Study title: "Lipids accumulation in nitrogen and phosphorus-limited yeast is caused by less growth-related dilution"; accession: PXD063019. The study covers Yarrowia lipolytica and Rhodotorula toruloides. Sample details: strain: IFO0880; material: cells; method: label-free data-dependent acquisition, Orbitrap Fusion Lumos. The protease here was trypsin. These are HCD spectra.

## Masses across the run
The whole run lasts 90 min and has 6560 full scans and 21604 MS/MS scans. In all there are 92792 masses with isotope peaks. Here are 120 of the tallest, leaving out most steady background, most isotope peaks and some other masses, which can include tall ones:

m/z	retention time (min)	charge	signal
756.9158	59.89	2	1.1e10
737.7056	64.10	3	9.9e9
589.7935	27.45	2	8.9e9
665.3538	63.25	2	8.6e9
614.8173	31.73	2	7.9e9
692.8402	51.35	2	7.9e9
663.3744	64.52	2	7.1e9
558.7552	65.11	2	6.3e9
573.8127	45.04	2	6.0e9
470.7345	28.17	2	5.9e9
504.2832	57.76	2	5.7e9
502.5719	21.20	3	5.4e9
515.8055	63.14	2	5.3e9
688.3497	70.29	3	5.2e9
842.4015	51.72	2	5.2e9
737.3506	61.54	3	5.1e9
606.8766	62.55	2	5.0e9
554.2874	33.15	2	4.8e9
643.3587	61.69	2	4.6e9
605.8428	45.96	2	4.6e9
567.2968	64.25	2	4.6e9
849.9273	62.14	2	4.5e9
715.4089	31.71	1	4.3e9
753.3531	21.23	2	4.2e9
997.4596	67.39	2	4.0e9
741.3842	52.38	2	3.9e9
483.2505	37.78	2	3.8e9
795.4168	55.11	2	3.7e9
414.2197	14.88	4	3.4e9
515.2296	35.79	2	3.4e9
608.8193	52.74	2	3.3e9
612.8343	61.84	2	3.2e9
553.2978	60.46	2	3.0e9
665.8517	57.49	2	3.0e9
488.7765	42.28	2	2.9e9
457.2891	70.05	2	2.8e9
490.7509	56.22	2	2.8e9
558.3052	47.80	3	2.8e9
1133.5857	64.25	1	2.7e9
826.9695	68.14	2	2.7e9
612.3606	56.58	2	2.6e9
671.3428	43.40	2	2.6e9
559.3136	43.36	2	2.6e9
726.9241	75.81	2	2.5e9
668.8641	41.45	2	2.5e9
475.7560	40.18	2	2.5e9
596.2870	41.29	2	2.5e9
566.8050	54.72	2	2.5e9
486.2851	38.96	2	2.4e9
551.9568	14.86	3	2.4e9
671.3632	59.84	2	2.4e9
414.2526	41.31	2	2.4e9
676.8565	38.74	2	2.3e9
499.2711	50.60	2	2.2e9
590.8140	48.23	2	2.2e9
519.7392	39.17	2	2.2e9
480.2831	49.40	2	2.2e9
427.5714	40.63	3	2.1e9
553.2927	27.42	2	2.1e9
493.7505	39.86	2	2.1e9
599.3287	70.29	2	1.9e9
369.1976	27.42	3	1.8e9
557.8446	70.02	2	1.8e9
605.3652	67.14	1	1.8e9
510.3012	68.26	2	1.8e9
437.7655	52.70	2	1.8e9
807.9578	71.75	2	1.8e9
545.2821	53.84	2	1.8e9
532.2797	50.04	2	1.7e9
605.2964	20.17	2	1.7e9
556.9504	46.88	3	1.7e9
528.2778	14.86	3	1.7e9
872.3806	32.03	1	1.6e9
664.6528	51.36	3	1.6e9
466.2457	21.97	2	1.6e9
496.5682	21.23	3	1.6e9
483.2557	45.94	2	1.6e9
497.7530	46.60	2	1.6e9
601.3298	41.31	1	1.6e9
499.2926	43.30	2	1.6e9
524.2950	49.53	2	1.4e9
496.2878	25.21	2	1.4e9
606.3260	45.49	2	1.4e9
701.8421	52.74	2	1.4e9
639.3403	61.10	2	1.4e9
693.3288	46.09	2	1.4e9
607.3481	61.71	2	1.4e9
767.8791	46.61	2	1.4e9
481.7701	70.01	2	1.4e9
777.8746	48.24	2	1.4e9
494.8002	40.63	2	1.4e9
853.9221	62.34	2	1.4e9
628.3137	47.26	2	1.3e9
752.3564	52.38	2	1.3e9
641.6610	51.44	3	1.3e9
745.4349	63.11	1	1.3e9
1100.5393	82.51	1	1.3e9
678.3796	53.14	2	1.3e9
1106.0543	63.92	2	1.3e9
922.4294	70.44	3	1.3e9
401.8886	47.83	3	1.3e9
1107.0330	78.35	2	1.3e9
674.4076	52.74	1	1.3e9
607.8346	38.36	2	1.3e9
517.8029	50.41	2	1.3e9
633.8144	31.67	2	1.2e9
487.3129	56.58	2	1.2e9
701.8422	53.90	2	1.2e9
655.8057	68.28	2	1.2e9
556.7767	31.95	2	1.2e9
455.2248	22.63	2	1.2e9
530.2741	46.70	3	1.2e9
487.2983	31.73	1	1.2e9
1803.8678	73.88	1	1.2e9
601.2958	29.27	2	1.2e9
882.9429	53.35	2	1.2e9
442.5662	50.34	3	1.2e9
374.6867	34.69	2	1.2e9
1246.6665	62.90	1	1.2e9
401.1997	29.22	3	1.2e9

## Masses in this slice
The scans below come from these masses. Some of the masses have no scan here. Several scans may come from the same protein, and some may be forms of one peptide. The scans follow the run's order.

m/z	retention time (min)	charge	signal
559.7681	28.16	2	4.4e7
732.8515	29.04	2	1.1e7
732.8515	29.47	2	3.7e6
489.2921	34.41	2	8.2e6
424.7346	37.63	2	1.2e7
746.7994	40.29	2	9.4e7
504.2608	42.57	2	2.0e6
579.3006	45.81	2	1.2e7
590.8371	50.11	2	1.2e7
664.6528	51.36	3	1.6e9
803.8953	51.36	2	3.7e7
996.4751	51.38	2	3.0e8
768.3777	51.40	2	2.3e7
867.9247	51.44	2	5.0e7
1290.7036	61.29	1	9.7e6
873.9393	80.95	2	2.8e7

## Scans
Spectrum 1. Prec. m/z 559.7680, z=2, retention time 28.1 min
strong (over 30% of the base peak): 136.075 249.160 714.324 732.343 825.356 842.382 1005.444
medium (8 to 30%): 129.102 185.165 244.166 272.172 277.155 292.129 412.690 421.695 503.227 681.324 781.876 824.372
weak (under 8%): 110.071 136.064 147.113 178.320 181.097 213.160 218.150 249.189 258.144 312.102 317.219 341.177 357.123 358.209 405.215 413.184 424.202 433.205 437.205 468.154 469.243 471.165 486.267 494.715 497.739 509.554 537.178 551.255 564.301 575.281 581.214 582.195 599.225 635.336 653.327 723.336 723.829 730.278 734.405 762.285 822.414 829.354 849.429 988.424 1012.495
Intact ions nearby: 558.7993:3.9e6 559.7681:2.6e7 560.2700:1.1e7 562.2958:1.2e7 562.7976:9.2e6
Fragment assignments:
mz,ion
129.102,y_1-H2O
136.075,immonium Y
147.113,y_1
244.166,y_2
249.160,a_2
277.155,b_2
292.129,internal YQ
357.123,internal QC(nem)
358.209,y_3
405.215,b_3
413.184,y_6-NH3++
421.695,y_6++
469.243,y_4-NH3
471.165,internal C(nem)QN
486.267,y_4
494.715,y_7-NH3++
503.227,y_7++
551.255,prec-NH3++
599.225,internal QC(nem)QN
714.324,y_5
825.356,y_6-NH3
842.382,y_6
988.424,y_7-NH3
1005.444,y_7
Top candidate: IYQC(nem)QNPK
Posterior probability: 0.99

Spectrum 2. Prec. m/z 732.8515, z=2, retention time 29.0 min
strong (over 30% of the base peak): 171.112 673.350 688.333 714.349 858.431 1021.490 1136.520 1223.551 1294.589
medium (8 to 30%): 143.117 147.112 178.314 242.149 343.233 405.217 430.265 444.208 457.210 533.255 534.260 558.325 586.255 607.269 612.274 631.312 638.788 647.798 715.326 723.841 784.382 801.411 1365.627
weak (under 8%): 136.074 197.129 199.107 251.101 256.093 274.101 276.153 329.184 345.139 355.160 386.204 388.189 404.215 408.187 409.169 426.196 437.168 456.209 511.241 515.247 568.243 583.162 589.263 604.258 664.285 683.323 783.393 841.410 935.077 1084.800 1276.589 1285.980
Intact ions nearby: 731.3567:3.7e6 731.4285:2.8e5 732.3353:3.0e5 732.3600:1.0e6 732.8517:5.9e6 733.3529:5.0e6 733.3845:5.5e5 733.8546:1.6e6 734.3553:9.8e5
Fragment assignments:
mz,ion
136.074,immonium Y
143.117,a_2
147.112,y_1
171.112,b_2
197.129,internal PV
242.149,b_3
256.093,internal ASD-H2O
274.101,internal ASD
329.184,b_4
343.233,y_3
345.139,internal AASD
426.196,b_5-H2O
430.265,y_4
437.168,internal ASDY
444.208,b_5
558.325,y_6
589.263,b_6-H2O
607.269,b_6
612.274,y_12++
638.788,y_13-H2O++
647.798,y_13++
664.285,b_7
673.350,y_7
683.323,y_14++
723.841,prec-H2O++
783.393,y_8-H2O
784.382,y_8-NH3
801.411,y_8
841.410,y_9-NH3
858.431,y_9
1021.490,y_10
1136.520,y_11
1223.551,y_12
1276.589,y_13-H2O
1294.589,y_13
1365.627,y_14
Top candidate: VAASDYGQN(deam)GASPVK
Posterior probability: 0.99

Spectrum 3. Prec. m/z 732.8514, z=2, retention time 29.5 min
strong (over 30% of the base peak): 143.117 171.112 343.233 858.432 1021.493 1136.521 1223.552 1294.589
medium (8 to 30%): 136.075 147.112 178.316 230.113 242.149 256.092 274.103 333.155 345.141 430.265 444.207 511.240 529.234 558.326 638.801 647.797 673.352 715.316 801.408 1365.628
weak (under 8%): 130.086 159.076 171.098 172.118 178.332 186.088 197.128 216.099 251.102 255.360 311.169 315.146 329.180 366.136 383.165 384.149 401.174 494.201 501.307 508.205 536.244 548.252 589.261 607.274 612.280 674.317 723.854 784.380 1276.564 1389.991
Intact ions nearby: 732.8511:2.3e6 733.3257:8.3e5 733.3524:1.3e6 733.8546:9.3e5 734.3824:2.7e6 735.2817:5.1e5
Same precursor as scan 2. The peaks in common include scan 2's y_9, y_10, y_11, y_12, y_12++, y_13, y_13++ and y_14.
Fragment assignments:
mz,ion
130.086,y_1-NH3
136.075,immonium Y
143.117,a_2
147.112,y_1
159.076,internal AS
171.112,b_2
172.118,b_2 isotope
186.088,internal GQ
197.128,internal PV
216.099,internal GAS
230.113,internal AAS
242.149,b_3
256.092,internal ASD-H2O
274.103,internal ASD
311.169,b_4-H2O
329.180,b_4
343.233,y_3
345.141,internal AASD
430.265,y_4
444.207,b_5
501.307,y_5
558.326,y_6
589.261,b_6-H2O
607.274,b_6
612.280,y_12++
647.797,y_13++
673.352,y_7
674.317,y_14-H2O++
784.380,y_8-NH3
801.408,y_8
858.432,y_9
1021.493,y_10
1136.521,y_11
1223.552,y_12
1294.589,y_13
1365.628,y_14
Top candidate: VAASDYGQN(deam)GASPVK
Posterior probability: 0.99

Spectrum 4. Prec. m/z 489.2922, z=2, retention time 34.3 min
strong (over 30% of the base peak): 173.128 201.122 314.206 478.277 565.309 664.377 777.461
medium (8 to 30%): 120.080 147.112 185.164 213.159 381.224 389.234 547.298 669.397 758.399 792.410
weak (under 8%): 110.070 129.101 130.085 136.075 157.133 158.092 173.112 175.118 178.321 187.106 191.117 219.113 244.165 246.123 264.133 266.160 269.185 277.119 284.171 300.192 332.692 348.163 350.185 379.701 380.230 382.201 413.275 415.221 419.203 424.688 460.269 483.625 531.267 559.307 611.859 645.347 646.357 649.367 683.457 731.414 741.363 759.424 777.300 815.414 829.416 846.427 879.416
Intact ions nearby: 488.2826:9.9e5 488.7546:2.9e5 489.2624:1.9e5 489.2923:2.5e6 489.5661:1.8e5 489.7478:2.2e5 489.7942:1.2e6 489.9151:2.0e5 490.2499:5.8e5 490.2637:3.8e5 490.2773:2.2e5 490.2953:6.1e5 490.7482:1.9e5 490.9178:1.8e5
Fragment assignments:
mz,ion
110.070,immonium H
129.101,y_1-H2O
130.085,y_1-NH3
147.112,y_1
173.128,a_2
185.164,internal IV-CO
187.106,internal VS
201.122,b_2
213.159,internal IV
266.160,y_2-H2O
284.171,y_2
300.192,internal IVS
314.206,b_3
332.692,y_6++
380.230,y_7-H2O++
381.224,y_3
389.234,y_7++
413.275,b_4
419.203,internal SPPH
460.269,y_4-H2O
478.277,y_4
547.298,y_5-H2O
565.309,y_5
664.377,y_6
777.461,y_7
Top candidate: SLIVSPPHK
Posterior probability: 0.99

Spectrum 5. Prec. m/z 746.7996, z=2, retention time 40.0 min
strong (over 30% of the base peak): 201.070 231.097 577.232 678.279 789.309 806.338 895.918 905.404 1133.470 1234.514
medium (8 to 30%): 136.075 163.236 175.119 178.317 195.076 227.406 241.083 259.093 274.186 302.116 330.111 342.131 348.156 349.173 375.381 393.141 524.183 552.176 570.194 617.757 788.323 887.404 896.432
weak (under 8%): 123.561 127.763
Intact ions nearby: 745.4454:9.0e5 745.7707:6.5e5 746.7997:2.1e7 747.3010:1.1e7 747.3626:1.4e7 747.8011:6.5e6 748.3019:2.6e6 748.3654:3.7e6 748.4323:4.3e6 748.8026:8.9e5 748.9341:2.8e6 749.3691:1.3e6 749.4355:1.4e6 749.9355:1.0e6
Fragment assignments:
mz,ion
231.097,a_2
241.083,b_2-H2O
259.093,b_2
302.116,internal TC(nem)-CO
330.111,internal TC(nem)
342.131,b_3-H2O
349.173,y_3
570.194,b_4-H2O
577.232,y_4
617.757,y_9++
678.279,y_5
788.323,y_6-H2O
789.309,y_6-NH3
806.338,y_6
887.404,y_7-H2O
905.404,y_7
1133.470,y_8
1234.514,y_9
Top candidate: EETC(nem)VQTC(nem)SDK
Posterior probability: 0.99

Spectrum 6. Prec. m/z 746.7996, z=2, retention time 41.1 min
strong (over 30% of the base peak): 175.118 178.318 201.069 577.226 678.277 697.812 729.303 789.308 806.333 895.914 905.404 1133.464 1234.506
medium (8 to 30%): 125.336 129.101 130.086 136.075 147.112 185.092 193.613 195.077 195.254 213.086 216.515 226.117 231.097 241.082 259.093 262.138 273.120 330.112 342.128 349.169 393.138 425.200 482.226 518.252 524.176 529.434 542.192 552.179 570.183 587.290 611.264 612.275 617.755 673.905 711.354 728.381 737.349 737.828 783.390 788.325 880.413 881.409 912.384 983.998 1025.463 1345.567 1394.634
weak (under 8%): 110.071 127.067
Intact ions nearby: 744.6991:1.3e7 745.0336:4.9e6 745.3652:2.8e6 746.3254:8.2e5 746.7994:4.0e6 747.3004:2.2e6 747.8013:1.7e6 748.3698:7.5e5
Same precursor as scan 5. Shared peaks include that scan's y_3, y_4, y_5, y_6, y_7, y_8, y_9 and y_9++.
Fragment assignments:
mz,ion
129.101,y_1-H2O
130.086,y_1-NH3
147.112,y_1
231.097,a_2
241.082,b_2-H2O
259.093,b_2
262.138,y_2
330.112,internal TC(nem)
342.128,b_3-H2O
349.169,y_3
570.183,b_4-H2O
577.226,y_4
617.755,y_9++
678.277,y_5
788.325,y_6-H2O
789.308,y_6-NH3
806.333,y_6
905.404,y_7
1133.464,y_8
1234.506,y_9
Top candidate: EETC(nem)VQTC(nem)SDK
Posterior probability: 0.99

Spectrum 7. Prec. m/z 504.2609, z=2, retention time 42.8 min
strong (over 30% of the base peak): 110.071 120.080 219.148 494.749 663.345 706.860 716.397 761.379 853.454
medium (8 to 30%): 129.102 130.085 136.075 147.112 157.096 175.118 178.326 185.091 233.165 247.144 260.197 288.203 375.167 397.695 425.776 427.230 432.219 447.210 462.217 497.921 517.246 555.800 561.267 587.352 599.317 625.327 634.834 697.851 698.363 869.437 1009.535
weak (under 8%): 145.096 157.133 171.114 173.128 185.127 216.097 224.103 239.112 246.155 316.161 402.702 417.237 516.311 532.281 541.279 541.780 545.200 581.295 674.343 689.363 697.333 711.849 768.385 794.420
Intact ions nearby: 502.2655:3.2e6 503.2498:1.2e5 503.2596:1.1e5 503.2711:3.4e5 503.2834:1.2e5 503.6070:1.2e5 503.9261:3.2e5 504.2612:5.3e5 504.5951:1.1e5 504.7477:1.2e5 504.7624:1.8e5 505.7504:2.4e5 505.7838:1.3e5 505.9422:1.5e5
Fragment assignments:
mz,ion
120.080,immonium F
175.118,y_1
219.148,a_2
246.155,y_2
247.144,b_2
316.161,b_3-H2O
432.219,y_4
561.267,y_5
674.343,y_6
761.379,y_7
Top candidate: FVSLEADAR
Posterior probability: 0.99

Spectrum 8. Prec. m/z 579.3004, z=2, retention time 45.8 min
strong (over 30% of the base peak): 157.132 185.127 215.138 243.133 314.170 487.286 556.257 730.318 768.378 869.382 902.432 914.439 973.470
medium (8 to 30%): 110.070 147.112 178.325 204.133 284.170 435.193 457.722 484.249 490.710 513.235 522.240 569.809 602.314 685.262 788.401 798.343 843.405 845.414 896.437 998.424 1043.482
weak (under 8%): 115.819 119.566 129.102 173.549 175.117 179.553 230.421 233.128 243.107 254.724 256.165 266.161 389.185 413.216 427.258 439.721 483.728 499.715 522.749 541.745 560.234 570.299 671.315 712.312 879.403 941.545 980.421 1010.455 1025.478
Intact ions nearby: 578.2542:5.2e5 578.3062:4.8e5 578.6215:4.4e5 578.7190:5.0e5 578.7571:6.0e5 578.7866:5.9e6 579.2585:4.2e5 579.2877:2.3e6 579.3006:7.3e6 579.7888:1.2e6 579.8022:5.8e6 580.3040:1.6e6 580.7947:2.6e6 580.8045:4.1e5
Fragment assignments:
mz,ion
129.102,y_1-H2O
147.112,y_1
157.132,a_2
185.127,b_2
204.133,y_2
256.165,b_3
487.286,y_5
522.749,y_11++
570.299,prec-H2O++
602.314,y_6
671.315,b_7
768.378,b_8
788.401,y_7
845.414,y_8
902.432,y_9
973.470,y_10
Top candidate: LAAGGWDPSVGK
Posterior probability: 0.99

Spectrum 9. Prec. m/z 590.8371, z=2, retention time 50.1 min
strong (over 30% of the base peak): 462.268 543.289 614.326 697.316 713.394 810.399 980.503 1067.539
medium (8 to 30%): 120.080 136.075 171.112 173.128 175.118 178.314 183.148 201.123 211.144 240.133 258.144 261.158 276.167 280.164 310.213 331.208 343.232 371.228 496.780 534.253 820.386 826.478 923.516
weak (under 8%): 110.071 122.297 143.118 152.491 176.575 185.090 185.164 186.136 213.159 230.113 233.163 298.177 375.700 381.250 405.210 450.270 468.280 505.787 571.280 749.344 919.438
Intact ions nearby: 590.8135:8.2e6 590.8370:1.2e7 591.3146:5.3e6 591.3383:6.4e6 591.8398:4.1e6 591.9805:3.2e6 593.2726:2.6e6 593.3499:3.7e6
Fragment assignments:
mz,ion
143.118,a_2
171.112,b_2
175.118,y_1
183.148,internal PI-CO
185.090,internal SP
185.164,internal IV-CO
211.144,internal PI
213.159,internal IV
240.133,b_3-H2O
258.144,b_3
280.164,internal SPI-H2O
298.177,internal SPI
310.213,internal PIV
331.208,y_3
381.250,internal PIVA
450.270,b_5-H2O
462.268,y_9++
468.280,b_5
496.780,y_10-H2O++
505.787,y_10++
543.289,y_5
614.326,y_6
713.394,y_7
826.478,y_8
Top candidate: LGSPIVAPDGVR
Posterior probability: 0.99
Likely co-fragmented peptide: ISGLIYEETR (2+, m/z 590.81): b_2 201.123, y_2 276.167, b_4 371.228, y_3 405.210, y_4 534.253, y_5 697.316, y_6 810.399, y_8 980.503, y_9 1067.539

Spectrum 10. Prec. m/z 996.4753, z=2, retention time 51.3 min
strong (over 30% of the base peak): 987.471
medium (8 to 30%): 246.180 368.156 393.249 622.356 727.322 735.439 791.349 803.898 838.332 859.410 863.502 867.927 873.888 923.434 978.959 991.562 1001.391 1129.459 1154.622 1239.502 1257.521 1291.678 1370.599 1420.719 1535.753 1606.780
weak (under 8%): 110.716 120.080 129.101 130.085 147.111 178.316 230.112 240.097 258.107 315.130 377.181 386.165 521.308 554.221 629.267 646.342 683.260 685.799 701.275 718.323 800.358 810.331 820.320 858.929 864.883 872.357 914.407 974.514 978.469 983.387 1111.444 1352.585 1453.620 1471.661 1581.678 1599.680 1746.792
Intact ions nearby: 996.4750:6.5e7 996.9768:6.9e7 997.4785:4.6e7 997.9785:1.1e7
Fragment assignments:
mz,ion
120.080,immonium F
129.101,y_1-H2O
130.085,y_1-NH3
147.111,y_1
230.112,a_2
240.097,b_2-H2O
246.180,y_2
258.107,b_2
315.130,internal QAD
368.156,b_3-H2O
377.181,internal TQF
386.165,b_3
393.249,y_3
521.308,y_4
554.221,b_5-H2O
622.356,y_5
629.267,b_10++
646.342,y_10++
683.260,b_6-H2O
685.799,b_11++
701.275,b_6
727.322,b_12-H2O++
735.439,y_6
791.349,b_13-H2O++
800.358,b_13++
803.898,y_13++
820.320,b_7-H2O
838.332,b_7
858.929,y_14-H2O++
859.410,y_14-NH3++
863.502,y_7
864.883,b_14-H2O++
867.927,y_14++
873.888,b_14++
914.407,b_15-H2O++
923.434,b_15++
974.514,y_8-NH3
983.387,b_8-H2O
987.471,prec-H2O++
991.562,y_8
1001.391,b_8
1111.444,b_9-H2O
1129.459,b_9
1154.622,y_9
1239.502,b_10-H2O
1257.521,b_10
1291.678,y_10
1352.585,b_11-H2O
1370.599,b_11
1420.719,y_11
1453.620,b_12-H2O
1471.661,b_12
1535.753,y_12
1581.678,b_13-H2O
1599.680,b_13
1606.780,y_13
1746.792,b_14
Top candidate: EQQADEHYQQITQFVK
Posterior probability: 0.99

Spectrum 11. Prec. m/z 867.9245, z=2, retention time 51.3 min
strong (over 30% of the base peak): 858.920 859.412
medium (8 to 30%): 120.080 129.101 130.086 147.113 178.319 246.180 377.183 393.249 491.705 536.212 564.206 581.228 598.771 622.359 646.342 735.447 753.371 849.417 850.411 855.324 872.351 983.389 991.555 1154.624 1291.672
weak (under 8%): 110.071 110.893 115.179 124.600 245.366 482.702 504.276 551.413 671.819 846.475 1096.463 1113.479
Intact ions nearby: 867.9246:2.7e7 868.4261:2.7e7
Compared with scan 10, this peptide measures about 257.10 Da lighter. Shared peaks include that scan's y_2, y_3, y_5, y_6, y_8, y_9, y_10 and y_10++. Shifted by that mass: that scan's b_7 to 581.228 (b_5 here), b_9 to 872.351 (b_7 here), b_11 to 1113.479 (b_9 here).
Fragment assignments:
mz,ion
110.071,immonium H
120.080,immonium F
129.101,y_1-H2O
130.086,y_1-NH3
147.113,y_1
246.180,y_2
377.183,internal TQF
393.249,y_3
491.705,b_8-H2O++
504.276,y_4-NH3
564.206,b_5-NH3
581.228,b_5
598.771,b_10-H2O++
622.359,y_5
646.342,y_10++
735.447,y_6
846.475,y_7-NH3
855.324,b_7-NH3
858.920,prec-H2O++
859.412,prec-NH3++
872.351,b_7
983.389,b_8-NH3
991.555,y_8
1096.463,b_9-NH3
1113.479,b_9
1154.624,y_9
1291.672,y_10
Top candidate: QADEHYQQITQFVK
Posterior probability: 0.99

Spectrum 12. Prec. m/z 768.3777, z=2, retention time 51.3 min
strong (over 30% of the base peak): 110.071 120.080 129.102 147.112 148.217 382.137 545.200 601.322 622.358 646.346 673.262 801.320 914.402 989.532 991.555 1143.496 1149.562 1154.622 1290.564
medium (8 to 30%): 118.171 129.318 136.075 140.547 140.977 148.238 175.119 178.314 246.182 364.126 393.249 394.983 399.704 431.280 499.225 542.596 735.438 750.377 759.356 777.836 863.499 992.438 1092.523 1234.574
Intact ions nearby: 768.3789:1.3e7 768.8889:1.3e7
Relative to scan 11, the neutral mass is about 199.09 Da lighter. Recurring here: that scan's y_1, y_2, y_3, y_5, y_6, y_8, y_9 and y_10++. Shifted by that mass: scan 11's b_5 to 382.137 (b_3 here), b_7 to 673.262 (b_5 here), b_9 to 914.402 (b_7 here).
Fragment assignments:
mz,ion
110.071,immonium H
120.080,immonium F
129.102,y_1-H2O
136.075,immonium Y
147.112,y_1
246.182,y_2
364.126,b_3-H2O
382.137,b_3
393.249,y_3
499.225,b_8-H2O++
545.200,b_4
622.358,y_5
646.346,y_10++
673.262,b_5
735.438,y_6
801.320,b_6
863.499,y_7
914.402,b_7
991.555,y_8
1143.496,b_9
1154.622,y_9
1290.564,b_10
Top candidate: DEHYQQITQFVK
Posterior probability: 0.99

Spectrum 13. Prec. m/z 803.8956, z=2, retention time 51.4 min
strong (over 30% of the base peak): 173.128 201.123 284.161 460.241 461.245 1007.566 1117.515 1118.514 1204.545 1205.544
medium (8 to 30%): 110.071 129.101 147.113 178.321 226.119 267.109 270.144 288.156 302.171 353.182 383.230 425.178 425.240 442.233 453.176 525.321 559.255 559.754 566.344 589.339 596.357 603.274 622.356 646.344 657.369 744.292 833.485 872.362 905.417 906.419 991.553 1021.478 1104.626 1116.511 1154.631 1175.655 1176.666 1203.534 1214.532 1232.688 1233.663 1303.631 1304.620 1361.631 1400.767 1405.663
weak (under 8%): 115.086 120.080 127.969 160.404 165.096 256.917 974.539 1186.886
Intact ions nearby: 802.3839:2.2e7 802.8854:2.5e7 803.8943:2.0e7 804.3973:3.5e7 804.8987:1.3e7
Against scan 12, this peptide measures about 71.04 Da heavier. The peaks in common include scan 12's y_1, y_5, y_8, y_9 and y_10++. Moved by the same mass: scan 12's b_3 to 453.176 (b_4 here), b_5 to 744.292 (b_6 here), b_6 to 872.362 (b_7 here), b_9 to 1214.532 (b_10 here).
Fragment assignments:
mz,ion
110.071,immonium H
120.080,immonium F
129.101,y_1-H2O
147.113,y_1
425.178,a_4
453.176,b_4
622.356,y_5
646.344,y_10++
744.292,b_6
872.362,b_7
974.539,y_8-NH3
991.553,y_8
1154.631,y_9
1214.532,b_10
1361.631,b_11
Top candidate: ADEHYQQITQFVK
Posterior probability: 0.90

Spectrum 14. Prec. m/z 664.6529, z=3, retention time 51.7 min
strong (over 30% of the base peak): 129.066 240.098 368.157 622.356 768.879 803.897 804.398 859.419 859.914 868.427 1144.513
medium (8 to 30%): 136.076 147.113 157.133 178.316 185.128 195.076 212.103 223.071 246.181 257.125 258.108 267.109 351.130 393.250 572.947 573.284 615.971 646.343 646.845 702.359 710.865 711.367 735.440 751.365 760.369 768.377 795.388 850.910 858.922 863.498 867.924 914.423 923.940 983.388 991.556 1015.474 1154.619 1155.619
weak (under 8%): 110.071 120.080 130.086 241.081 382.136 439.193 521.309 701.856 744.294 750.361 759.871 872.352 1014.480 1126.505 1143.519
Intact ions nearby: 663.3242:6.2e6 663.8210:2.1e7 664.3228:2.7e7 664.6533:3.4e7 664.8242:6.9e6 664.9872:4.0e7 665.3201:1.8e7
Same neutral mass as scan 10, at another charge and at about the same time. The peaks in common include that scan's y_5, y_6, y_7, y_8, y_9, y_10++, y_13++ and y_14++.
Fragment assignments:
mz,ion
110.071,immonium H
120.080,immonium F
130.086,y_1-NH3
136.076,immonium Y
147.113,y_1
240.098,b_2-H2O
241.081,b_2-NH3
246.181,y_2
257.125,internal QQ
258.108,b_2
267.109,internal EH
368.157,b_3-H2O
382.136,internal DEH
393.250,y_3
439.193,b_4-H2O
521.309,y_4
622.356,y_5
646.343,y_10++
646.845,y_10++ isotope
701.856,y_11-H2O++
710.865,y_11++
735.440,y_6
759.871,y_12-NH3++
760.369,y_12-NH3++ isotope
768.377,y_12++
795.388,y_13-NH3++
803.897,y_13++
858.922,y_14-H2O++
859.419,y_14-NH3++
859.914,y_14-NH3++ isotope
863.498,y_7
867.924,y_14++
914.423,b_15-H2O++
983.388,b_8-H2O
991.556,y_8
1154.619,y_9
1155.619,y_9 isotope
Top candidate: EQQADEHYQQITQFVK
Posterior probability: 0.99

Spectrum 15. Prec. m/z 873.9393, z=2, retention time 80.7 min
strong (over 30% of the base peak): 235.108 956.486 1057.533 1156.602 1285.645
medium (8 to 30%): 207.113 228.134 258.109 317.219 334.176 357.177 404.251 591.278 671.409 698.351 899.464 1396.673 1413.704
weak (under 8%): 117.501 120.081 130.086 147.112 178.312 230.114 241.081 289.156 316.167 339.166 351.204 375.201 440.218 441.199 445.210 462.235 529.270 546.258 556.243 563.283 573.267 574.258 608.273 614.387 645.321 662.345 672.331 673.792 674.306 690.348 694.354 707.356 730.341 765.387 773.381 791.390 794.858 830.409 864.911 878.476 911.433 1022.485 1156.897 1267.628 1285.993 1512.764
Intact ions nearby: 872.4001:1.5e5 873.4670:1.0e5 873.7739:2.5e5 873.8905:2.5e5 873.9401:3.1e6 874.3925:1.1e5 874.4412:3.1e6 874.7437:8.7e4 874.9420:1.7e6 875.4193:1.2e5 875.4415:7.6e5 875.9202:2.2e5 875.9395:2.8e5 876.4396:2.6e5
Fragment assignments:
mz,ion
120.081,immonium F
130.086,y_1-NH3
147.112,y_1
207.113,a_2
228.134,internal VQ
230.114,internal QE-CO
235.108,b_2
258.109,internal QE
316.167,b_3-H2O
317.219,y_3
334.176,b_3
339.166,internal VQE-H2O
357.177,internal VQE
375.201,internal FVQ
404.251,y_4
445.210,b_4-NH3
462.235,b_4
529.270,y_10++
563.283,a_5
573.267,b_5-H2O
591.278,b_5
614.387,y_6
671.409,y_7
672.331,b_6-H2O
690.348,b_6
698.351,y_13-H2O++
707.356,y_13++
773.381,b_7-H2O
791.390,b_7
899.464,y_8
956.486,y_9
1057.533,y_10
1156.602,y_11
1267.628,y_12-H2O
1285.645,y_12
1396.673,y_13-NH3
1413.704,y_13
1512.764,y_14
Top candidate: SFVQEVTGC(nem)GPLSGIK
Posterior probability: 0.99

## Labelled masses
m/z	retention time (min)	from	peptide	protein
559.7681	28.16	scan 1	IYQC(nem)QNPK	Eukaryotic translation initiation factor 2 subunit gamma (A0A061B552)
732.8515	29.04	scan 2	VAASDYGQN(deam)GASPVK	P-loop containing nucleoside triphosphate hydrolase protein (A0A2S9ZWE1)
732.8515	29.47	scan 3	VAASDYGQN(deam)GASPVK	P-loop containing nucleoside triphosphate hydrolase protein (A0A2S9ZWE1)
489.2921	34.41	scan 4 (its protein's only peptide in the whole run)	SLIVSPPHK	DUF431-domain-containing protein (A0A2S9ZZY7) (rests on one peptide)
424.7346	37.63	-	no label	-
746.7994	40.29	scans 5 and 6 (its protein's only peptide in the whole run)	EETC(nem)VQTC(nem)SDK	Mitochondrial import inner membrane translocase subunit (A0A061B2H9) (rests on one peptide)
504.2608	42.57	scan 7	FVSLEADAR	P-loop containing nucleoside triphosphate hydrolase protein (A0A2S9ZWE1)
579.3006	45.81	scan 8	LAAGGWDPSVGK	BY PROTMAP: gi|647397374|emb|CDR40350.1| RHTO0S05e02102g1_1 [Rhodosporidium toruloides] (A0A0K3CGJ1)
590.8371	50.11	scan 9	LGSPIVAPDGVR	BY PROTMAP: gi|647397374|emb|CDR40350.1| RHTO0S05e02102g1_1 [Rhodosporidium toruloides] (A0A0K3CGJ1)
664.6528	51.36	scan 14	EQQADEHYQQITQFVK	Eukaryotic translation initiation factor 2 subunit gamma (A0A061B552)
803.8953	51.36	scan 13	ADEHYQQITQFVK	Eukaryotic translation initiation factor 2 subunit gamma (A0A061B552)
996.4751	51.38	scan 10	EQQADEHYQQITQFVK	Eukaryotic translation initiation factor 2 subunit gamma (A0A061B552)
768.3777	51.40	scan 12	DEHYQQITQFVK	Eukaryotic translation initiation factor 2 subunit gamma (A0A061B552)
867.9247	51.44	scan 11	QADEHYQQITQFVK	Eukaryotic translation initiation factor 2 subunit gamma (A0A061B552)
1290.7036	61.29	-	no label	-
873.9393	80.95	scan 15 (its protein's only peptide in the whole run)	SFVQEVTGC(nem)GPLSGIK	uS12 prolyl 3,4-dihydroxylase (A0A0K3CA50) (rests on one peptide)

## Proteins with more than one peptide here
- Scans 1, 10, 11, 12, 13 and 14: 5 peptides of Eukaryotic translation initiation factor 2 subunit gamma (FGENESH: predicted gene_11.65, A0A061B552). These scans cover residues 122-129 and 231-246 of its 503 residues.
- Scans 2, 3 and 7: 2 peptides of P-loop containing nucleoside triphosphate hydrolase protein (AAT19DRAFT_11721, A0A2S9ZWE1). These scans cover residues 1079-1087 and 1545-1559 of its 1638 residues.
- Scans 8 and 9: 2 peptides of BY PROTMAP: gi|647397374|emb|CDR40350.1| RHTO0S05e02102g1_1 [Rhodosporidium toruloides] (FGENESH: predicted gene_6.453, A0A0K3CGJ1). These scans cover residues 1069-1080 and 1104-1115 of its 1298 residues.